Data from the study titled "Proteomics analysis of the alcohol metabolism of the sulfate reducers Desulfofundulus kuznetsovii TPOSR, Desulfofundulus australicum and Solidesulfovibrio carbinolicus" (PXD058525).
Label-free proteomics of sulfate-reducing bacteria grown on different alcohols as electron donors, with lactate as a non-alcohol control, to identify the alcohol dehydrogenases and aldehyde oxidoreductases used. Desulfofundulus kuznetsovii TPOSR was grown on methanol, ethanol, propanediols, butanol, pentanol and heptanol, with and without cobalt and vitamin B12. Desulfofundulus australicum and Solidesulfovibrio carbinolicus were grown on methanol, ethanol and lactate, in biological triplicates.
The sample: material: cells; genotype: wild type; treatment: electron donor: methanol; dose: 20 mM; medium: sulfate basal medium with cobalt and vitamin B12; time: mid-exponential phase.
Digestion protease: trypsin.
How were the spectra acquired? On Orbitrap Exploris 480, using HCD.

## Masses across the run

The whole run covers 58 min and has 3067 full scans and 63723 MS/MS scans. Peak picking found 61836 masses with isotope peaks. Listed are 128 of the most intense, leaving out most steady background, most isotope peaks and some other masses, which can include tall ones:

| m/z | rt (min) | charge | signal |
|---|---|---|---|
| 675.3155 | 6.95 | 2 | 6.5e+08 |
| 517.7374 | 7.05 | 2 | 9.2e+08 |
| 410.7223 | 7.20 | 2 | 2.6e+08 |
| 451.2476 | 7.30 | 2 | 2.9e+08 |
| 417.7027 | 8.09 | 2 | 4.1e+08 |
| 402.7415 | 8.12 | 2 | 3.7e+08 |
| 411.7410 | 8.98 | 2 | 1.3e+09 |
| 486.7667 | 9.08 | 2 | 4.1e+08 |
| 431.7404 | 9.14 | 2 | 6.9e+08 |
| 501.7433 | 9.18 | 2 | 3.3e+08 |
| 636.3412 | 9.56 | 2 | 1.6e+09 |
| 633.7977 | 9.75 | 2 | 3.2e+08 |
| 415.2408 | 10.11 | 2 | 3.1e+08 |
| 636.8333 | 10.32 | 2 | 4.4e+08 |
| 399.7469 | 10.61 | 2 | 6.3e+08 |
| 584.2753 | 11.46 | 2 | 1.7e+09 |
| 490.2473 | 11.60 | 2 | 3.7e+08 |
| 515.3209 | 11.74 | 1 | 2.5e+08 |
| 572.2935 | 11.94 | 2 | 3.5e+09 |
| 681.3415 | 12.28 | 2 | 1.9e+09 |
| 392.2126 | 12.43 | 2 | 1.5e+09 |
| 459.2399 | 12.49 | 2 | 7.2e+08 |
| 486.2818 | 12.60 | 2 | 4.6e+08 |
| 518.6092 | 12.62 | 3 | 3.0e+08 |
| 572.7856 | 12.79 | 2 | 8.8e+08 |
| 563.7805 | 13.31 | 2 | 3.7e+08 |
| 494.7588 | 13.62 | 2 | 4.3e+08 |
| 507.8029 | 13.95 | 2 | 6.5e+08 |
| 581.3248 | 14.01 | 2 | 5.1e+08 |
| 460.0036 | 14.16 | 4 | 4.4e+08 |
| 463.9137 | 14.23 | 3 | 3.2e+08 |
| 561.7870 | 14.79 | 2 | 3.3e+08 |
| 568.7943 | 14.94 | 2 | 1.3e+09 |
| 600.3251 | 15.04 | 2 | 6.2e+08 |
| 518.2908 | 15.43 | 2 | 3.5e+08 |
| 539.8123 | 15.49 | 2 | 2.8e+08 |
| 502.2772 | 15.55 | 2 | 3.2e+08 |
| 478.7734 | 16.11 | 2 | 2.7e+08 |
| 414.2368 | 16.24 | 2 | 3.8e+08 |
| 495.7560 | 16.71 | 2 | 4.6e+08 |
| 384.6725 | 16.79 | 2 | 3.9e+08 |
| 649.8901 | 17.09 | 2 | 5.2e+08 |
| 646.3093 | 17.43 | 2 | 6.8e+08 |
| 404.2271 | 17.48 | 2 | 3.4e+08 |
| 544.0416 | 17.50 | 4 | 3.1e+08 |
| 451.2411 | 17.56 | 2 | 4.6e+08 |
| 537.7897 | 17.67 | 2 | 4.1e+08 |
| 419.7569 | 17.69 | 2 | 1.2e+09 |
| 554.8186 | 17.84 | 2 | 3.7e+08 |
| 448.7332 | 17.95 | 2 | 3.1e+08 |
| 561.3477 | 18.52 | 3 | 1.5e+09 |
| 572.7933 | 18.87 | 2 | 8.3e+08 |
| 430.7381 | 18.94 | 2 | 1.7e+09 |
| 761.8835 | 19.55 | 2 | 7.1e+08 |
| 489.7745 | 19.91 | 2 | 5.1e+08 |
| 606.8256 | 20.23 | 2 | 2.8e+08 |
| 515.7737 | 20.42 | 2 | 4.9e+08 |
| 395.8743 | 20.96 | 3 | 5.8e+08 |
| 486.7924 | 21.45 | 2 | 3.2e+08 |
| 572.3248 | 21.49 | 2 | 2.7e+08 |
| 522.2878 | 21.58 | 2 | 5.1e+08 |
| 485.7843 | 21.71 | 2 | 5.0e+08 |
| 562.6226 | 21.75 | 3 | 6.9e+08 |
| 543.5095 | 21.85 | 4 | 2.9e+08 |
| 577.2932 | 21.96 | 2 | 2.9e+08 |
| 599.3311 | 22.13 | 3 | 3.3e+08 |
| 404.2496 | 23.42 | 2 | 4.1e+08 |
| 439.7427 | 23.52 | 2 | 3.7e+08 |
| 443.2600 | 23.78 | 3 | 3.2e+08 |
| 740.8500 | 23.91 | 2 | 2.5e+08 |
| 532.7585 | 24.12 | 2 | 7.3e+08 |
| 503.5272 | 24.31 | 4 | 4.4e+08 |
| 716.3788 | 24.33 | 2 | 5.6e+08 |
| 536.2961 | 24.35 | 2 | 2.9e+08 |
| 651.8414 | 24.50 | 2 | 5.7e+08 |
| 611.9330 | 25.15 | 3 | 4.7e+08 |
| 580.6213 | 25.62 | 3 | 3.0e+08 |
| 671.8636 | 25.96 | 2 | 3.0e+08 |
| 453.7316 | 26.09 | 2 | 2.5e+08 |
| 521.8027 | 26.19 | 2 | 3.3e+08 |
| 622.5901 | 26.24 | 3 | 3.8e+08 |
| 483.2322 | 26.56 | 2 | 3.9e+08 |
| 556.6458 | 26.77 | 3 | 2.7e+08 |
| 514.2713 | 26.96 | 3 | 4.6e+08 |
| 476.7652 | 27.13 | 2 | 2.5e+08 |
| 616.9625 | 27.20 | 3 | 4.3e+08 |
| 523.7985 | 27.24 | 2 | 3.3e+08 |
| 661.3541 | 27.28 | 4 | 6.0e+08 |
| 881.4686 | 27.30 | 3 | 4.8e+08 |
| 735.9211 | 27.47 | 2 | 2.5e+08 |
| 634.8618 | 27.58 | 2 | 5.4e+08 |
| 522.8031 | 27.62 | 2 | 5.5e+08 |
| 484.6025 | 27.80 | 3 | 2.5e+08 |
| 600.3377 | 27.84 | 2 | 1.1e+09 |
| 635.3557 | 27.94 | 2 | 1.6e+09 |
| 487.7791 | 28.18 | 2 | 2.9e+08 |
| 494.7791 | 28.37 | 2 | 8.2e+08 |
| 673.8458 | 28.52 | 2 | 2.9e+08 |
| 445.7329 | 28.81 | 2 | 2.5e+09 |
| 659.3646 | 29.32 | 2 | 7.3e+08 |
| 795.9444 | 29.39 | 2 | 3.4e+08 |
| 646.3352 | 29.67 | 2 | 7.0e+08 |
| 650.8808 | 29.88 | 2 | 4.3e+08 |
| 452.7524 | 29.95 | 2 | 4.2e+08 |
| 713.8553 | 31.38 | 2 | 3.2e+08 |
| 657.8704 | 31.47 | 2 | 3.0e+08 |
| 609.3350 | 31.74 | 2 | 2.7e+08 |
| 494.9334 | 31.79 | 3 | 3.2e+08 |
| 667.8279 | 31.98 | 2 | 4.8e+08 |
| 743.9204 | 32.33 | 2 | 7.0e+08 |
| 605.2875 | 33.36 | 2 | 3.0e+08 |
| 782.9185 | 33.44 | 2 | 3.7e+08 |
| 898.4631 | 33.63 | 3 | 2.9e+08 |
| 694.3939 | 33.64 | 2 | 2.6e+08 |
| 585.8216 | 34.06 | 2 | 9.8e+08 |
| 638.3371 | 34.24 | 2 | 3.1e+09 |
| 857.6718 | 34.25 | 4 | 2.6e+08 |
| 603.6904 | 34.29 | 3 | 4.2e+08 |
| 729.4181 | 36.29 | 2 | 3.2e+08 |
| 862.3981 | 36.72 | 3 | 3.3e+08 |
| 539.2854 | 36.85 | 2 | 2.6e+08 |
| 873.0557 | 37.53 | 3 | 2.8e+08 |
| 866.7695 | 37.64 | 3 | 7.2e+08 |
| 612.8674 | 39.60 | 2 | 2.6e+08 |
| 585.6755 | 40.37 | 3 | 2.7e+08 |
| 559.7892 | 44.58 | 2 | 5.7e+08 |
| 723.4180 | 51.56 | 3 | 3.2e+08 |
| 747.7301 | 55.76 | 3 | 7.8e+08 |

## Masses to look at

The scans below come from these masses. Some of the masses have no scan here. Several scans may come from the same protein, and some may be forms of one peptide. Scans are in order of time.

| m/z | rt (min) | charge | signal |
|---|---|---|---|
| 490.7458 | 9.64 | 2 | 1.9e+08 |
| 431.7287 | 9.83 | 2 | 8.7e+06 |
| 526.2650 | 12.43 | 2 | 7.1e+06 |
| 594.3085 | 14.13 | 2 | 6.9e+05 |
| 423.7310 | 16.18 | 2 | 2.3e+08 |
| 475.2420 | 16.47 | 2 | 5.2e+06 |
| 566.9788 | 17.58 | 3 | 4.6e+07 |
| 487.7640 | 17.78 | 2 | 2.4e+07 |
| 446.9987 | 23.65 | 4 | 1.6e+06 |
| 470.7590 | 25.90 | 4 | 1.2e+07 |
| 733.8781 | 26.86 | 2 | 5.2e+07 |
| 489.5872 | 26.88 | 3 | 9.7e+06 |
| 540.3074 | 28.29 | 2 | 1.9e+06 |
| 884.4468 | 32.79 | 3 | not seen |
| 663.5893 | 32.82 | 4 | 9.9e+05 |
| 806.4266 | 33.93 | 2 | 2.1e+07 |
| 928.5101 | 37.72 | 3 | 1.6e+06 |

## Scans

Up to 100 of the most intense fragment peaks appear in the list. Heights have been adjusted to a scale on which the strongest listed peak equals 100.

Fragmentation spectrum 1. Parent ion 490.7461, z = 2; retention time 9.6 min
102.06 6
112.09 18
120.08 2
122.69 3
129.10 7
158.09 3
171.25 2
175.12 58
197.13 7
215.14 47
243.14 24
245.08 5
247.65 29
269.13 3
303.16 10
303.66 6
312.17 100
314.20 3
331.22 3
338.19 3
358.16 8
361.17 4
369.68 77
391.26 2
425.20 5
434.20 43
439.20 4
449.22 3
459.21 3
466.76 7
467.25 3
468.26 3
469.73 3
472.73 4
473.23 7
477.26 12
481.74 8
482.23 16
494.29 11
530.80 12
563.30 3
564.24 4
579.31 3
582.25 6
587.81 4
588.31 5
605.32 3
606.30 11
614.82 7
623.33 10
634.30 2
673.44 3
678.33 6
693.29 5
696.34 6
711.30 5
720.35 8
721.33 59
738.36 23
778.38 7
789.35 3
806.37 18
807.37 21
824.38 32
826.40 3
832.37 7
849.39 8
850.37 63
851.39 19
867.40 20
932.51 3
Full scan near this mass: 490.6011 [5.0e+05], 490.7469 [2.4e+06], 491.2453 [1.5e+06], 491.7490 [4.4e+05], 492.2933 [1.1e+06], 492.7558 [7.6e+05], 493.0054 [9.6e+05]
Marked peaks:
mz,ion
102.06,immonium E
112.09,immonium R-NH3
158.09,y1-NH3
175.12,y1
215.14,a2
243.14,b2
245.08,internal ED
303.16,y4-H2O^2
303.66,y4-NH3^2
312.17,y4^2
314.20,y2-NH3
331.22,y2
358.16,b3
361.17,y5-NH3^2
369.68,y5^2
425.20,y6-H2O^2
434.20,y6^2
449.22,internal EYR
477.26,y3-NH3
481.74,precursor-H2O^2
482.23,precursor-NH3^2
494.29,y3
564.24,internal DEYR
605.32,y4-H2O
606.30,y4-NH3
623.33,y4
720.35,y5-H2O
721.33,y5-NH3
738.36,y5
778.38,a6
789.35,b6-NH3
806.37,b6
849.39,y6-H2O
850.37,y6-NH3
867.40,y6
Candidate sequences:
1) IEDEYRR 95%

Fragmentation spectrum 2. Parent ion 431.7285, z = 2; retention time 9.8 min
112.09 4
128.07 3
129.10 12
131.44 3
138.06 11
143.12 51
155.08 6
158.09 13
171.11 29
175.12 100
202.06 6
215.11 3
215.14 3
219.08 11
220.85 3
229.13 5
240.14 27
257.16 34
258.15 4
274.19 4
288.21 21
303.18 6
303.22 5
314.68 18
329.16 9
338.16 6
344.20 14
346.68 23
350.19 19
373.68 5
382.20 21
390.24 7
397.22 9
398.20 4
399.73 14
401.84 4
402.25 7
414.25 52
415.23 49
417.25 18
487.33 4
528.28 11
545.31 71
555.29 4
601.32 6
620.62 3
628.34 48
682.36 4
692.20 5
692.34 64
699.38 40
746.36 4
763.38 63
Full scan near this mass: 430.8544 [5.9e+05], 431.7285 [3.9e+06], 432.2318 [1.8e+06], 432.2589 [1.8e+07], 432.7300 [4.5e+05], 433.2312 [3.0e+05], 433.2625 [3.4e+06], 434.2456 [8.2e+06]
Marked peaks:
mz,ion
112.09,immonium R-NH3
143.12,a2
158.09,y1-NH3
171.11,b2
175.12,y1
219.08,internal AM(+15.99)
288.21,y2
314.68,y5-CH4SO^2
338.16,y5-NH3^2
346.68,y5^2
350.19,y6-CH4SO^2
373.68,y6-NH3^2
382.20,y6^2
399.73,precursor-CH4SO^2
417.25,y3
528.28,y4-NH3
545.31,y4
628.34,y5-CH4SO
692.34,y5
699.38,y6-CH4SO
746.36,y6-NH3
763.38,y6
Candidate sequences:
1) VAM(+15.99)QELR 99%

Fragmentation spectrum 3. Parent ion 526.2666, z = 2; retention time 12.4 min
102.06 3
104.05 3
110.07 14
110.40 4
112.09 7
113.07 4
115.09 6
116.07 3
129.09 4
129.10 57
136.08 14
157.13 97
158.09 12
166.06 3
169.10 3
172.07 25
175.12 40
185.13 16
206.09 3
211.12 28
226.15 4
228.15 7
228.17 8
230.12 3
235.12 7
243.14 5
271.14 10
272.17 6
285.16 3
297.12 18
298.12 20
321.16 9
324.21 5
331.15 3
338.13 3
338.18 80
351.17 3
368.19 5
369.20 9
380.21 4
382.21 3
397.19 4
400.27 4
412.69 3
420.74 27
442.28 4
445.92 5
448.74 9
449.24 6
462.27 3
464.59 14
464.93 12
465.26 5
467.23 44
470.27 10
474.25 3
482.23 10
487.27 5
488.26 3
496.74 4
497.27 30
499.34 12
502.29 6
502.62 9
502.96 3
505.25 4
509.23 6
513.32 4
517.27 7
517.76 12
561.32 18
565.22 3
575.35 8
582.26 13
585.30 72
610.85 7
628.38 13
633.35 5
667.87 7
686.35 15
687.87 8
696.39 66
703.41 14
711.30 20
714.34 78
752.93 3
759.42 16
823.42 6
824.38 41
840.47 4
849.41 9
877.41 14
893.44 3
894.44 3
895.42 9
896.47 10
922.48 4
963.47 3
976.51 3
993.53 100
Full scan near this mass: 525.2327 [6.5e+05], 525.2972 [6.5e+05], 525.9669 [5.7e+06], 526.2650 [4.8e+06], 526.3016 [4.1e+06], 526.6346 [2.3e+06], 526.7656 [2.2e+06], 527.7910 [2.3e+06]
Marked peaks:
mz,ion
102.06,immonium E
112.09,immonium R-NH3
136.08,immonium Y
158.09,y1-NH3
175.12,y1
211.12,b2-NH3
228.15,b2
321.16,y2-NH3
324.21,b3-NH3
338.18,y2
412.69,y6^2
442.28,a4
467.23,y3
470.27,b4
482.23,y7-NH3^2
582.26,y4
585.30,b5
686.35,a6
711.30,y5
714.34,b6
824.38,y6
849.41,a7
877.41,b7
Candidate sequences:
1) ARIEDEYR 99%
Likely also present: AIGNVKPHMEVKPR, charge 3, m/z 525.97; its peaks: b2 185.13, y2 272.17, y3 400.27, y4 499.34, y5 628.38, y6 759.42, y8 993.53

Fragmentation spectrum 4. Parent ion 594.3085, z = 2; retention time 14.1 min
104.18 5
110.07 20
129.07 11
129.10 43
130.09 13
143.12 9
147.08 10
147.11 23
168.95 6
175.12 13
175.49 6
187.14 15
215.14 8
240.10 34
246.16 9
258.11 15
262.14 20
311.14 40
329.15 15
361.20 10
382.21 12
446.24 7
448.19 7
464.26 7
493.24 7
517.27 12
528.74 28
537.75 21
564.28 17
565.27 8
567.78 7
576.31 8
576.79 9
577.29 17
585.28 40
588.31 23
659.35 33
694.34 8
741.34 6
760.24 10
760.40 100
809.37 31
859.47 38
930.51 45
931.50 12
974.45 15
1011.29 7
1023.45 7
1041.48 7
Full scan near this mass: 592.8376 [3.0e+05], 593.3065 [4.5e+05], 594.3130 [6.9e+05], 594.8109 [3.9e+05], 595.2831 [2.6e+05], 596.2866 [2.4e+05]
Marked peaks:
mz,ion
175.12,y1
240.10,b2-H2O
246.16,y2
258.11,b2
311.14,b3-H2O
329.15,b3
446.24,y4
517.27,y5
588.31,y6
659.35,y7
760.40,y8
859.47,y9
930.51,y10
Candidate sequences:
1) EQAVTAAAAEAR 99%

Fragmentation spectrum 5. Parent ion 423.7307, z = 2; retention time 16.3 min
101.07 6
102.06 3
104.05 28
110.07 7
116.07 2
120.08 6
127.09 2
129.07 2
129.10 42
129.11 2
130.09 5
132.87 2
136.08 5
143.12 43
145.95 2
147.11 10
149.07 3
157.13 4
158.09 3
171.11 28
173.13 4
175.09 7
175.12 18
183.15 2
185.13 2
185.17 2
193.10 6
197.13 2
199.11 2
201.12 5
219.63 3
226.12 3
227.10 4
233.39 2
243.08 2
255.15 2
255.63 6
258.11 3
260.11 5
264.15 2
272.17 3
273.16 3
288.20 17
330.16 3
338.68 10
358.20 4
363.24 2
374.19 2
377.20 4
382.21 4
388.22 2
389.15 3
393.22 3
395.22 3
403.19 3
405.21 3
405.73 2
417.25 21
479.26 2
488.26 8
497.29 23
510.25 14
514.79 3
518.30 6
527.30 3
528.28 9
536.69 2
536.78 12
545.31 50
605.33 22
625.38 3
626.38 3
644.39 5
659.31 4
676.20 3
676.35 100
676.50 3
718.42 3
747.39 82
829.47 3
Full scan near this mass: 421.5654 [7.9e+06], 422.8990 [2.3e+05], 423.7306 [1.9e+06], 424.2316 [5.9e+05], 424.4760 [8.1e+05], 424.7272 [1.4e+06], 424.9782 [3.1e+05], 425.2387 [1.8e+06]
Compared with scan 2, this peptide measures about 16.00 Da lighter. Shared peaks include scan 2's b2, y1, y2, y3 and y4. Moved by the same mass, divided by the ion's charge: scan 2's y5 to 676.35, y5^2 to 338.68, y6 to 747.39, y6^2 to 374.19.
Marked peaks:
mz,ion
101.07,immonium Q
102.06,immonium E
104.05,immonium M
129.11,immonium R
143.12,a2
158.09,y1-NH3
171.11,b2
175.12,y1
260.11,internal MQ
264.15,y4-H2O^2
273.16,y4^2
288.20,y2
330.16,y5-NH3^2
338.68,y5^2
374.19,y6^2
389.15,internal MQE
417.25,y3
527.30,y4-H2O
528.28,y4-NH3
545.31,y4
676.35,y5
747.39,y6
Candidate sequences:
1) VAMQELR 99%

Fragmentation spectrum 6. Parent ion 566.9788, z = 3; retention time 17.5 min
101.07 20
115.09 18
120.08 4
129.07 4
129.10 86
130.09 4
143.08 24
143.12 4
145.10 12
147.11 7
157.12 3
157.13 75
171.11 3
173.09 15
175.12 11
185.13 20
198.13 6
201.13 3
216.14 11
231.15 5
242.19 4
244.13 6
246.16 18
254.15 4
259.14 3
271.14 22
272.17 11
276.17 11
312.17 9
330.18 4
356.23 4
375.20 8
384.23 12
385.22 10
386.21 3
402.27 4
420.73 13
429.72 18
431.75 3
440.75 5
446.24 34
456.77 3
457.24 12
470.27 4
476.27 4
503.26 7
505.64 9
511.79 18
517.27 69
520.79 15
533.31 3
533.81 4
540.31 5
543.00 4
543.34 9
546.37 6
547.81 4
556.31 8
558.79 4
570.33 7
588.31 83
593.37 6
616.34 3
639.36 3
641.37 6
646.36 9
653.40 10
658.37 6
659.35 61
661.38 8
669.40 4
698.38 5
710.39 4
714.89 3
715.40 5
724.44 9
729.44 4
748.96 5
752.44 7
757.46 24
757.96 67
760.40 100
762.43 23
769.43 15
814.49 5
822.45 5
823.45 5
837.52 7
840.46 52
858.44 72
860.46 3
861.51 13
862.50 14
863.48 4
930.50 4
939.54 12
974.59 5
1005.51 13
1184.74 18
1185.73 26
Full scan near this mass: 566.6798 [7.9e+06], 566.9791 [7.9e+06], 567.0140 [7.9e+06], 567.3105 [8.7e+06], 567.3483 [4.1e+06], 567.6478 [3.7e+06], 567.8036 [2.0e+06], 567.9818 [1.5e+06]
Compared with scan 4, this peptide measures about 511.31 Da heavier. Shared peaks include that scan's y1, y2, y4, y5, y6, y7, y8 and y10. Moved by the same mass: that scan's b2 to 769.43 (b7 here), b3 to 840.46 (b8 here).
Marked peaks:
mz,ion
101.07,immonium Q
115.09,a2
143.08,b2
143.12,internal AV-CO
145.10,internal TA-CO
171.11,internal AV
173.09,internal TA
175.12,y1
201.13,internal VT
242.19,internal IK
244.13,internal TAA
246.16,y2
259.14,y5^2
271.14,b3
330.18,y7^2
356.23,a4
375.20,y3
384.23,b4
385.22,b7^2
386.21,internal KEQ
420.73,b8^2
446.24,y4
457.24,y10-NH3^2
470.27,b9^2
511.79,b10-H2O^2
517.27,y5
520.79,b10^2
556.31,b11^2
588.31,y6
641.37,b6
659.35,y7
714.89,y14^2
715.40,y14^2+i
760.40,y8
769.43,b7
822.45,b8-H2O
840.46,b8
930.50,y10
939.54,b9
Candidate sequences:
1) AAQIKEQAVTAAAAEAR 99%

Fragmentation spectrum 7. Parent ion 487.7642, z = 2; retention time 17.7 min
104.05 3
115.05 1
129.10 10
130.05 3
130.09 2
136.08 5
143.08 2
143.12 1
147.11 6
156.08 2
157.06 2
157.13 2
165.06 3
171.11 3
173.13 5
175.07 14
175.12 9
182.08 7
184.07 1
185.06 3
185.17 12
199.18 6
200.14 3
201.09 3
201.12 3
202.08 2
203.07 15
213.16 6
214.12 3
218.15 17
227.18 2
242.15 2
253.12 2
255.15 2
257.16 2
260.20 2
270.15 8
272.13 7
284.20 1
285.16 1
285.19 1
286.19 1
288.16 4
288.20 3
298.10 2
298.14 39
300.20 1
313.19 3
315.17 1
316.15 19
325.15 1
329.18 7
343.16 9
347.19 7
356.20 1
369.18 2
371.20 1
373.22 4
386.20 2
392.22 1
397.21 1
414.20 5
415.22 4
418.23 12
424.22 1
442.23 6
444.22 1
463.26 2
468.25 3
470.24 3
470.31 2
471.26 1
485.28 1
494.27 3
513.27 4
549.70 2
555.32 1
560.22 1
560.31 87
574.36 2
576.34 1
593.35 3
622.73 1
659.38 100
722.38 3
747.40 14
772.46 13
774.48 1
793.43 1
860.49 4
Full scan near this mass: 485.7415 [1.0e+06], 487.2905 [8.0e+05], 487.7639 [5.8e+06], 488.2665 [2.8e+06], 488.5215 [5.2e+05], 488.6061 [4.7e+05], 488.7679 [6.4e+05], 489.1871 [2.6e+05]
Marked peaks:
mz,ion
129.10,y1-H2O
130.09,y1-NH3
143.08,internal AA
143.12,internal VA-CO
147.11,y1
171.11,internal VA
175.07,a2
185.06,b2-H2O
185.17,internal IV-CO
200.14,y2-H2O
201.09,internal AE
201.12,y2-NH3
203.07,b2
213.16,internal IV
214.12,internal AAA
218.15,y2
242.15,internal VAA
272.13,internal AAE
284.20,internal IVA
288.16,a3
298.14,b3-H2O
313.19,internal VAAA
316.15,b3
329.18,y3-H2O
343.16,internal AAAE
347.19,y3
397.21,b4-H2O
415.22,b4
418.23,y4
468.25,b5-H2O
471.26,y5-H2O
560.31,y6
659.38,y7
772.46,y8
Candidate sequences:
1) DSIVAAAEAK 99%

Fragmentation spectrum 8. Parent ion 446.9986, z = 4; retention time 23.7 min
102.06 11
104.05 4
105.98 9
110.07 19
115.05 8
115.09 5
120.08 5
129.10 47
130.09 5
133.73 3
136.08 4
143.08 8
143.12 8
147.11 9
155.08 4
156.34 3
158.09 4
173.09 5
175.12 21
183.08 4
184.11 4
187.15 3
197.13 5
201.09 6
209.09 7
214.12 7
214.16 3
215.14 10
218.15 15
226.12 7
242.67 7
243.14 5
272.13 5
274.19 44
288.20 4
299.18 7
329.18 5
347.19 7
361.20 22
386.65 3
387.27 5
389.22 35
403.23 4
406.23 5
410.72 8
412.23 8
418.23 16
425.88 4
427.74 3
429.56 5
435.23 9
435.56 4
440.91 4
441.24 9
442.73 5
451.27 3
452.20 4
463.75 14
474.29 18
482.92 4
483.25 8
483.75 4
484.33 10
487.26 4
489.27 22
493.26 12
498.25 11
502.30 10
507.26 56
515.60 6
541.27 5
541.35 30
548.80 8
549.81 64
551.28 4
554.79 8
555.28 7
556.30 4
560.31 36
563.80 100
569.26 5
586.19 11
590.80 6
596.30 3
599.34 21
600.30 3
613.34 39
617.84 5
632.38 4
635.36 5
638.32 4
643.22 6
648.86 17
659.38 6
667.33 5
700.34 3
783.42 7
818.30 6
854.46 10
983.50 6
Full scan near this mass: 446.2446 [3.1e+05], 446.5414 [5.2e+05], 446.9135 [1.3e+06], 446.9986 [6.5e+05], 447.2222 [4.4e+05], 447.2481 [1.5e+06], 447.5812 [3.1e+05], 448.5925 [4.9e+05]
Relative to scan 7, the neutral mass is about 810.45 Da heavier. Shared peaks include scan 7's y1, y2, y3, y4, y6 and y7.
Marked peaks:
mz,ion
102.06,immonium E
129.10,y1-H2O
130.09,y1-NH3
147.11,y1
214.12,internal AAA
218.15,y2
272.13,internal AAE
329.18,y3-H2O
347.19,y3
406.23,b7^2
418.23,y4
463.75,b8^2
489.27,y5
498.25,b9-H2O^2
507.26,b9^2
554.79,b10-H2O^2
560.31,y6
563.80,b10^2
613.34,b11^2
638.32,b6-NH3
648.86,b12^2
659.38,y7
Candidate sequences:
1) RQGEALRDSIVAAAEAK 99%

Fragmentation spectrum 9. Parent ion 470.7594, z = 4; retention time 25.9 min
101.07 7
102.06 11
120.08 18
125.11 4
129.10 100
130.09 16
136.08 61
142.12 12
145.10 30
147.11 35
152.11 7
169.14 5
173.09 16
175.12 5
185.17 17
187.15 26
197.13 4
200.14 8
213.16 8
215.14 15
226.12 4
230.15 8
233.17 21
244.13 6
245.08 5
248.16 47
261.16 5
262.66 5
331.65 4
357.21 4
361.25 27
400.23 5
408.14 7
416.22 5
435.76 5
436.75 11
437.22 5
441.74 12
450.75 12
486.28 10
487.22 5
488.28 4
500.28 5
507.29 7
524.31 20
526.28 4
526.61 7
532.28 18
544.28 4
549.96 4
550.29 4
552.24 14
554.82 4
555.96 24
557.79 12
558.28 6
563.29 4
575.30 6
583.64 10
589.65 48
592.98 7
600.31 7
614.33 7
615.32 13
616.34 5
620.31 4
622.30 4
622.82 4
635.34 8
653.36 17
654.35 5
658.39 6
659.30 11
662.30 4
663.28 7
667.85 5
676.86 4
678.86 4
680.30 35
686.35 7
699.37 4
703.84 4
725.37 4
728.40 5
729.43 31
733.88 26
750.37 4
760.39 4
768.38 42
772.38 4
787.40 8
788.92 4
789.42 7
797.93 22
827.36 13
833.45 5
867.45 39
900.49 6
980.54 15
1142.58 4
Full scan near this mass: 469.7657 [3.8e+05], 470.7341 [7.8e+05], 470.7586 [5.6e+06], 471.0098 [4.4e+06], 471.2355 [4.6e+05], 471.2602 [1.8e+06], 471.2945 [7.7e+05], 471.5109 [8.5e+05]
Marked peaks:
mz,ion
101.07,immonium Q
102.06,immonium E
129.10,y1-H2O
130.09,y1-NH3
136.08,immonium Y
145.10,internal TA-CO
147.11,y1
173.09,internal TA
185.17,internal LV-CO
187.15,a2
197.13,b2-H2O
200.14,internal AK
213.16,internal LV
215.14,b2
230.15,y2-H2O
244.13,internal KD
245.08,internal DE
248.16,y2
262.66,y4^2
361.25,y3
408.14,internal DEY
416.22,internal TAKD
441.74,b8-H2O^2
450.75,b8^2
487.22,internal KDQD
507.29,b9^2
524.31,y4
532.28,y13^3
554.82,y9^2
555.96,y14^3
589.65,y15^3
614.33,b11^2
635.34,y5-H2O
653.36,y5
667.85,y11-NH3^2
678.86,b12^2
733.88,y12^2
750.37,y6-H2O
760.39,b13^2
768.38,y6
772.38,b7
788.92,y13-H2O^2
789.42,y13-NH3^2
797.93,y13^2
867.45,y7
900.49,b8
980.54,y8
Candidate sequences:
1) LTAKDQDKLVDEYLTK 99%

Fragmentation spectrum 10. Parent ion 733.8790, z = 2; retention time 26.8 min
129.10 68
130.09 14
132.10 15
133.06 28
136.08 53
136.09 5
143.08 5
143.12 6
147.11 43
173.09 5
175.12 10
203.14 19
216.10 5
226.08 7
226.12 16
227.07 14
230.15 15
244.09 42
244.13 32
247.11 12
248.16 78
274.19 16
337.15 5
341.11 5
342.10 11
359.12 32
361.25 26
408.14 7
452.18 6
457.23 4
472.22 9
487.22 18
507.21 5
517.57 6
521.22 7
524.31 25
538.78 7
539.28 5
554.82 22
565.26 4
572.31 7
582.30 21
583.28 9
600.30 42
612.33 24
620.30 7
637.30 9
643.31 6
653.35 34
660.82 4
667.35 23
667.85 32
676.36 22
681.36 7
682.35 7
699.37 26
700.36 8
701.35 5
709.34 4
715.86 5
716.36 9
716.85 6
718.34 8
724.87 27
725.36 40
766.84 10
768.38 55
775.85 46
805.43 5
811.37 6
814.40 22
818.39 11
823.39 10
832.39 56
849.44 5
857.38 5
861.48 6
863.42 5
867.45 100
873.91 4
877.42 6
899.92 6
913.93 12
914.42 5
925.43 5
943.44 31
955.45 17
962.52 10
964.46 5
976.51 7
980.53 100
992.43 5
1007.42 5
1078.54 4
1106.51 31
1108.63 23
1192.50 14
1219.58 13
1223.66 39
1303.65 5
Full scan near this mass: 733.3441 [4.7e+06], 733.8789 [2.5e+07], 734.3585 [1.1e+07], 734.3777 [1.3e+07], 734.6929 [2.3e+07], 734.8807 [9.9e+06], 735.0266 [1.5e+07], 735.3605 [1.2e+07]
Compared with scan 9, this peptide measures about 413.27 Da lighter. Recurring here: that scan's y2, y3, y4, y5, y6, y7, y8 and y9^2. Shifted by that mass, divided by the ion's charge: scan 9's b7 to 359.12 (b3 here), b8 to 487.22 (b4 here), b12^2 to 472.22 (b8^2 here).
Marked peaks:
mz,ion
129.10,y1-H2O
130.09,y1-NH3
136.08,immonium Y
147.11,y1
216.10,a2
226.08,b2-H2O
227.07,b2-NH3
230.15,y2-H2O
244.09,b2
244.13,internal DK
248.16,y2
341.11,b3-H2O
342.10,b3-NH3
359.12,b3
361.25,y3
408.14,internal DEY
457.23,internal LVDE
472.22,b8^2
487.22,b4
507.21,internal VDEY
521.22,internal DEYL
524.31,y4
554.82,y9^2
572.31,a5
582.30,b5-H2O
583.28,b5-NH3
600.30,b5
612.33,y10^2
653.35,y5
660.82,b11^2
667.35,y11-H2O^2
667.85,y11-NH3^2
676.36,y11^2
681.36,b6-H2O
682.35,b6-NH3
699.37,b6
724.87,precursor-H2O^2
725.36,precursor-NH3^2
768.38,y6
814.40,b7
849.44,y7-H2O
867.45,y7
925.43,b8-H2O
943.44,b8
962.52,y8-H2O
980.53,y8
1106.51,b9
1108.63,y9
1219.58,b10
1223.66,y10
Candidate sequences:
1) DQDKLVDEYLTK 99%

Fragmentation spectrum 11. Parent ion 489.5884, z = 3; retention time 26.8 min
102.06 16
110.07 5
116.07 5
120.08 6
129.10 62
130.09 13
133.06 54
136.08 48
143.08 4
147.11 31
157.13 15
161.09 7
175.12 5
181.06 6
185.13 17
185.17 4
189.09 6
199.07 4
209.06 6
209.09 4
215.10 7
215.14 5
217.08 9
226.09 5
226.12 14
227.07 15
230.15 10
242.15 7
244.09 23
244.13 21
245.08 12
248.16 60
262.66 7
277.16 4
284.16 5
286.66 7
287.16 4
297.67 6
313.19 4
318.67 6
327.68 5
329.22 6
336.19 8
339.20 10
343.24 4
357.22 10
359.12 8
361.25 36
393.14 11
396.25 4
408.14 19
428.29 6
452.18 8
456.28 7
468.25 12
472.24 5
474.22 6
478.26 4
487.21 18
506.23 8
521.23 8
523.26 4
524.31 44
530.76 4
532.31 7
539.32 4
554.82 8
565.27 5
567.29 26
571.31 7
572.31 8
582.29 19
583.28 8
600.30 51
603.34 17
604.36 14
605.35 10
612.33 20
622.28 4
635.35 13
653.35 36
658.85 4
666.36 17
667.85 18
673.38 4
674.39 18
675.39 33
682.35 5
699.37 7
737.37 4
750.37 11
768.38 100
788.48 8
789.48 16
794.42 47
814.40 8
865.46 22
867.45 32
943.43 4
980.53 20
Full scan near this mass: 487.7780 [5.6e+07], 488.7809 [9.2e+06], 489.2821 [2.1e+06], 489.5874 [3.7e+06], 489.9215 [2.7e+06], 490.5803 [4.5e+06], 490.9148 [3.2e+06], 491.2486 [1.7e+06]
The same neutral mass as scan 10, in a different charge state and at about the same time. Recurring here: scan 10's y3, y4, y5, y6, y7, y8, y9^2 and y10^2.
Marked peaks:
mz,ion
102.06,immonium E
116.07,y2-NH3^2
129.10,y1-H2O
130.09,y1-NH3
136.08,immonium Y
147.11,y1
215.10,internal VD
215.14,internal LT
217.08,internal DE-CO
226.09,b2-H2O
227.07,b2-NH3
230.15,y2-H2O
244.09,b2
244.13,internal DK
245.08,internal DE
248.16,y2
262.66,y4^2
277.16,internal YL
343.24,y3-H2O
357.22,internal DKL
359.12,b3
361.25,y3
408.14,internal DEY
456.28,internal DKLV
487.21,b4
521.23,internal DEYL
524.31,y4
554.82,y9^2
572.31,a5
582.29,b5-H2O
583.28,b5-NH3
600.30,b5
612.33,y10^2
635.35,y5-H2O
653.35,y5
667.85,y11-NH3^2
682.35,b6-NH3
699.37,b6
750.37,y6-H2O
768.38,y6
814.40,b7
867.45,y7
943.43,b8
980.53,y8
Candidate sequences:
1) DQDKLVDEYLTK 99%
Likely also present: IAGAVGFSTR, charge 2, m/z 489.77; its peaks: y1 175.12, b2 185.13, b3 242.15, b4 313.19, y5 567.29, y6 666.36, y8 794.42, y9 865.46

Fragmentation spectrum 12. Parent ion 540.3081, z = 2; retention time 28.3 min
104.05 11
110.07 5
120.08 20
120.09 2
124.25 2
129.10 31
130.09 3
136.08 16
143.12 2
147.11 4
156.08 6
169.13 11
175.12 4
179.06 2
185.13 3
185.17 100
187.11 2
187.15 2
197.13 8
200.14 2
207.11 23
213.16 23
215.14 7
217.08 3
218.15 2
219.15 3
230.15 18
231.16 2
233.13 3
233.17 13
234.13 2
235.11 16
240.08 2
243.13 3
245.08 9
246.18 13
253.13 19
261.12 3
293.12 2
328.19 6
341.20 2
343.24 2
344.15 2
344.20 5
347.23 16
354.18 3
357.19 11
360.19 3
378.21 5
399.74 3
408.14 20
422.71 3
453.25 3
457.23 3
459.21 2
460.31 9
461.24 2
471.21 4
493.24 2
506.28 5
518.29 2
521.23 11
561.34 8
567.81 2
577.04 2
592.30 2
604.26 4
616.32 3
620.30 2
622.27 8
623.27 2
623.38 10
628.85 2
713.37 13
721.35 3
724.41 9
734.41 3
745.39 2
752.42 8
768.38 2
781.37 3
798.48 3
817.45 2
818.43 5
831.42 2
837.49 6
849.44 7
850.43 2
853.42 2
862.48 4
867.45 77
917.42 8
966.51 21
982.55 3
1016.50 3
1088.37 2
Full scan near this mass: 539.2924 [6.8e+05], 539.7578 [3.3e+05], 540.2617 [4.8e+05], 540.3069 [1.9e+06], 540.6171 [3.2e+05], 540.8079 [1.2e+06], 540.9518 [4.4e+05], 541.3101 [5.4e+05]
Marked peaks:
mz,ion
136.08,immonium Y
185.17,a2
187.15,internal LT-CO
197.13,internal LT-H2O
213.16,b2
215.14,internal LT
217.08,internal DE-CO
230.15,internal TK
245.08,internal DE
246.18,y2
293.12,internal EY
328.19,b3
347.23,y3
360.19,internal YLT-H2O
378.21,internal YLT
408.14,internal DEY
457.23,b4
460.31,y4
521.23,internal DEYL
592.30,a5
620.30,b5
623.38,y5
734.41,y6-H2O
752.42,y6
849.44,y7-H2O
850.43,y7-NH3
867.45,y7
966.51,y8
Candidate sequences:
1) LVDEYLTKV 99%

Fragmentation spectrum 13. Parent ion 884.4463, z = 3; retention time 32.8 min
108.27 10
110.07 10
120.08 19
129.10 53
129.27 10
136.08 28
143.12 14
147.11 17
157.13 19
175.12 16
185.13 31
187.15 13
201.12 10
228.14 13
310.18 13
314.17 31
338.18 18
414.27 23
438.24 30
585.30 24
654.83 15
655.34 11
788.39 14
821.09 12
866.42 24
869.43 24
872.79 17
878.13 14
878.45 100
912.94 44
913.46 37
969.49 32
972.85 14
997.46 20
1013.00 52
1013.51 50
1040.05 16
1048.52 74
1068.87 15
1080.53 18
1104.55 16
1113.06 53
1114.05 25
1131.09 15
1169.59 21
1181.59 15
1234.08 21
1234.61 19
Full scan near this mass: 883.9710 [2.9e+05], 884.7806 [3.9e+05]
Marked peaks:
mz,ion
136.08,immonium Y
157.13,a2
175.12,y1
185.13,b2
201.12,internal SI
228.14,internal NL
314.17,b3
338.18,y2
654.83,y10^2
869.43,y14^2
878.45,precursor-H2O^3
912.94,y15^2
969.49,y16^2
1013.00,y17^2
1048.52,y18^2
1169.59,y20^2
1234.08,y21^2
Candidate sequences:
1) LAEIEASISNLSDEKARIEDEYR 90%

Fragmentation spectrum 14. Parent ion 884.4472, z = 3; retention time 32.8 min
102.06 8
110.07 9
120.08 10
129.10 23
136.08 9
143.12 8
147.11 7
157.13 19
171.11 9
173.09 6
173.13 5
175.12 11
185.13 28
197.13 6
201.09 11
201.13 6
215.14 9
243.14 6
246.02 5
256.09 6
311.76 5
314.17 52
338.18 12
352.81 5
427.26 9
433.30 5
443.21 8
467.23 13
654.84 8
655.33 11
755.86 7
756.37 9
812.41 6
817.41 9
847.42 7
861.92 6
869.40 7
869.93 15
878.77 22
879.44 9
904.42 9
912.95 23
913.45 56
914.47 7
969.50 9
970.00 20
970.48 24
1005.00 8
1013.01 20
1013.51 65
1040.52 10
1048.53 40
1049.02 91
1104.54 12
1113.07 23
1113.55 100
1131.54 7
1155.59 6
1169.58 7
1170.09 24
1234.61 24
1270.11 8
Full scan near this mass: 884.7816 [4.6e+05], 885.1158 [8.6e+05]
The same precursor as scan 13 and at about the same time. The peaks in common include that scan's y1, y2, y10^2, y15^2, y16^2, y17^2, y18^2 and y20^2.
Marked peaks:
mz,ion
102.06,immonium E
136.08,immonium Y
157.13,a2
175.12,y1
185.13,b2
314.17,b3
338.18,y2
427.26,b4
443.21,internal AEIE
467.23,y3
654.84,y10^2
755.86,y12^2
756.37,y12^2+i
812.41,y13^2
878.77,precursor-NH3^3
904.42,y15-NH3^2
912.95,y15^2
969.50,y16^2
970.00,y16^2+i
1013.01,y17^2
1048.53,y18^2
1104.54,y19-NH3^2
1169.58,y20^2
Candidate sequences:
1) LAEIEASISNLSDEKARIEDEYR 99%

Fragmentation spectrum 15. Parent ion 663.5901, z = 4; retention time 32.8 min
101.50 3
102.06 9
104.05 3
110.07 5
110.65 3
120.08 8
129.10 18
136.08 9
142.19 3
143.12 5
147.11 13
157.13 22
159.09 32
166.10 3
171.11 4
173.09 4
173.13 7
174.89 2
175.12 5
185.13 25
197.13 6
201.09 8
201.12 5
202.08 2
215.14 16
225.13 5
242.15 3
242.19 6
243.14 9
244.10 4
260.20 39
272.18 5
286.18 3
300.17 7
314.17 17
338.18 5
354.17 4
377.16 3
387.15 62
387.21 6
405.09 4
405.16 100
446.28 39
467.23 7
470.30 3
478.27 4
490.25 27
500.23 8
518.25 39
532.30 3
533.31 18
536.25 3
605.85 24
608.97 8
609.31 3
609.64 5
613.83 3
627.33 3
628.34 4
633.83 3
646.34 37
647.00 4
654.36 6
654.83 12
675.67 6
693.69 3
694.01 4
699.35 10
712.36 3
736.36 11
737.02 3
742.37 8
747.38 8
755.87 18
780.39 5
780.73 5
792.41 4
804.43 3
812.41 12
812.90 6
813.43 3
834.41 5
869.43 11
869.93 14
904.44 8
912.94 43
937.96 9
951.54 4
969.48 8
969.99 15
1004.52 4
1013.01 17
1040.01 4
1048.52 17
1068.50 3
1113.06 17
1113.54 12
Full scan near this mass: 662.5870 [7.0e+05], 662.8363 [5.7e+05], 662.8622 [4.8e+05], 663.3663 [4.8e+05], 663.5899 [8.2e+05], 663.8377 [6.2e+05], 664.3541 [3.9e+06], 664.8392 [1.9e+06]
The same neutral mass as scan 14, in a different charge state and at about the same time. Shared peaks include scan 14's y3, y10^2, y12^2, y13^2, y15^2, y16^2, y17^2 and y18^2.
Marked peaks:
mz,ion
102.06,immonium E
136.08,immonium Y
157.13,a2
175.12,y1
185.13,b2
286.18,a3
314.17,b3
338.18,y2
467.23,y3
608.97,y15^3
627.33,b6
654.83,y10^2
675.67,y17^3
699.35,y18^3
712.36,y11^2
742.37,y19^3
755.87,y12^2
792.41,b15-NH3^2
812.41,y13^2
869.43,y14^2
869.93,y14^2+i
904.44,y15-NH3^2
912.94,y15^2
969.48,y16^2
969.99,y16^2+i
1013.01,y17^2
1040.01,y18-NH3^2
1048.52,y18^2
1113.06,y19^2
Candidate sequences:
1) LAEIEASISNLSDEKARIEDEYR 99%

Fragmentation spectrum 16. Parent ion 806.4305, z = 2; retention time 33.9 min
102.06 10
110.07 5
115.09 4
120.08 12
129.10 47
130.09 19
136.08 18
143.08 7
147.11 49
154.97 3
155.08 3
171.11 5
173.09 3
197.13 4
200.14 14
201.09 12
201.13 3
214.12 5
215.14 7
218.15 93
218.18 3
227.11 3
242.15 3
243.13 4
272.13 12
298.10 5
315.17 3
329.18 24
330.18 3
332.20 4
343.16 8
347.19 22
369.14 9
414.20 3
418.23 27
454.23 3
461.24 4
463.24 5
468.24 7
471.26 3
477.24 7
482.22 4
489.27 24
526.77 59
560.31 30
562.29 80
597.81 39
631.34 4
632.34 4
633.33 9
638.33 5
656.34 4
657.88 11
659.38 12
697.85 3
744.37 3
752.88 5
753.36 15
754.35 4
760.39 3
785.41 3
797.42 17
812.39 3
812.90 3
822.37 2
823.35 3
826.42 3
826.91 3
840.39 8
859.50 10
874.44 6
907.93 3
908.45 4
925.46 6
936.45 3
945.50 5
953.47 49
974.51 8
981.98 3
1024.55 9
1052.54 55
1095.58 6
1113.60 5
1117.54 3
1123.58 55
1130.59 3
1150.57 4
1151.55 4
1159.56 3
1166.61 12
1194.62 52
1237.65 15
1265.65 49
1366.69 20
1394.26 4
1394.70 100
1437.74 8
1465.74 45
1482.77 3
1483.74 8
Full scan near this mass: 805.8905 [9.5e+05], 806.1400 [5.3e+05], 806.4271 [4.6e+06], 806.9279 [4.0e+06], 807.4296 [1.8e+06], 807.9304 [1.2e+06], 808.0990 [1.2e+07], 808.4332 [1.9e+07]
Against scan 8, this peptide measures about 173.12 Da lighter. Recurring here: that scan's y1, y2, y3, y4, y5, y6 and y7. Shifted by that mass, divided by the ion's charge: that scan's b10^2 to 477.24 (b9^2 here), b11^2 to 526.77 (b10^2 here), b12^2 to 562.29 (b11^2 here).
Marked peaks:
mz,ion
102.06,immonium E
115.09,internal AA-CO
129.10,y1-H2O
130.09,y1-NH3
143.08,internal AA
147.11,y1
171.11,internal VA
173.09,internal EA-CO
200.14,y2-H2O
201.09,internal EA
201.13,y2-NH3
214.12,internal AAA
218.15,y2
242.15,internal VAA
272.13,internal AAE
298.10,b3
329.18,y3-H2O
343.16,internal AAAE
347.19,y3
369.14,b4
418.23,y4
454.23,a5
468.24,b9-H2O^2
471.26,y5-H2O
477.24,b9^2
482.22,b5
489.27,y5
526.77,b10^2
560.31,y6
562.29,b11^2
597.81,b12^2
633.33,b13^2
638.33,b6
657.88,y13^2
659.38,y7
697.85,b14^2
753.36,b7
797.42,precursor-H2O^2
812.39,a8
840.39,b8
936.45,b9-NH3
953.47,b9
974.51,y10
1024.55,a10
1052.54,b10
1095.58,a11
1113.60,y11-NH3
1123.58,b11
1166.61,a12
1194.62,b12
1237.65,a13
1265.65,b13
1366.69,a14
1394.70,b14
1437.74,a15
1465.74,b15
Candidate sequences:
1) (-17.03)-QGEALRDSIVAAAEAK 99%
Likely also present: EIIDGKHDELPEGAFYM(+15.99)VGDINEAVENAK, charge 4, m/z 805.64; its peaks: b2 243.13, y3 332.20, y4 461.24, y7 760.39, b8 908.45, y11 1159.56

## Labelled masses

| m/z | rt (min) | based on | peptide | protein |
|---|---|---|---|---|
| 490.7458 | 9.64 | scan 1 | IEDEYRR | atpF |
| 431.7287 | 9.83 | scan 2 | VAM(+15.99)QELR | atpF |
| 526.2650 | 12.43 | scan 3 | ARIEDEYR | atpF |
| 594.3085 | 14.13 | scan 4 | EQAVTAAAAEAR | atpF |
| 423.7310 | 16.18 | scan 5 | VAMQELR | atpF |
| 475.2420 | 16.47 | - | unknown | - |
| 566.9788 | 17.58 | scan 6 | AAQIKEQAVTAAAAEAR | atpF |
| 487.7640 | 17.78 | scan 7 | DSIVAAAEAK | atpF |
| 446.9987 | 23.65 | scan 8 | RQGEALRDSIVAAAEAK | atpF |
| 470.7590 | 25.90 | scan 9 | LTAKDQDKLVDEYLTK | atpF |
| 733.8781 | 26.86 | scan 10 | DQDKLVDEYLTK | atpF |
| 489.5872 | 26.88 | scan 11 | DQDKLVDEYLTK | atpF |
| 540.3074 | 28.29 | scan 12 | LVDEYLTKV | atpF |
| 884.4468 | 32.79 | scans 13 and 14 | LAEIEASISNLSDEKARIEDEYR | atpF |
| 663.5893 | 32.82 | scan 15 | LAEIEASISNLSDEKARIEDEYR | atpF |
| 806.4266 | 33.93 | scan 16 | (-17.03)-QGEALRDSIVAAAEAK | atpF |
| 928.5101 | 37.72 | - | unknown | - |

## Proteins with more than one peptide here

- Scans 1, 2, 3, 4, 5, 6, 7, 8, 9, 10, 11, 12, 13, 14, 15 and 16: 12 peptides of ATP synthase subunit b (atpF, A0A4P6HP38, Solidesulfovibrio carbinolicus). These scans cover residues 90-153 and 172-188 of its 191 residues.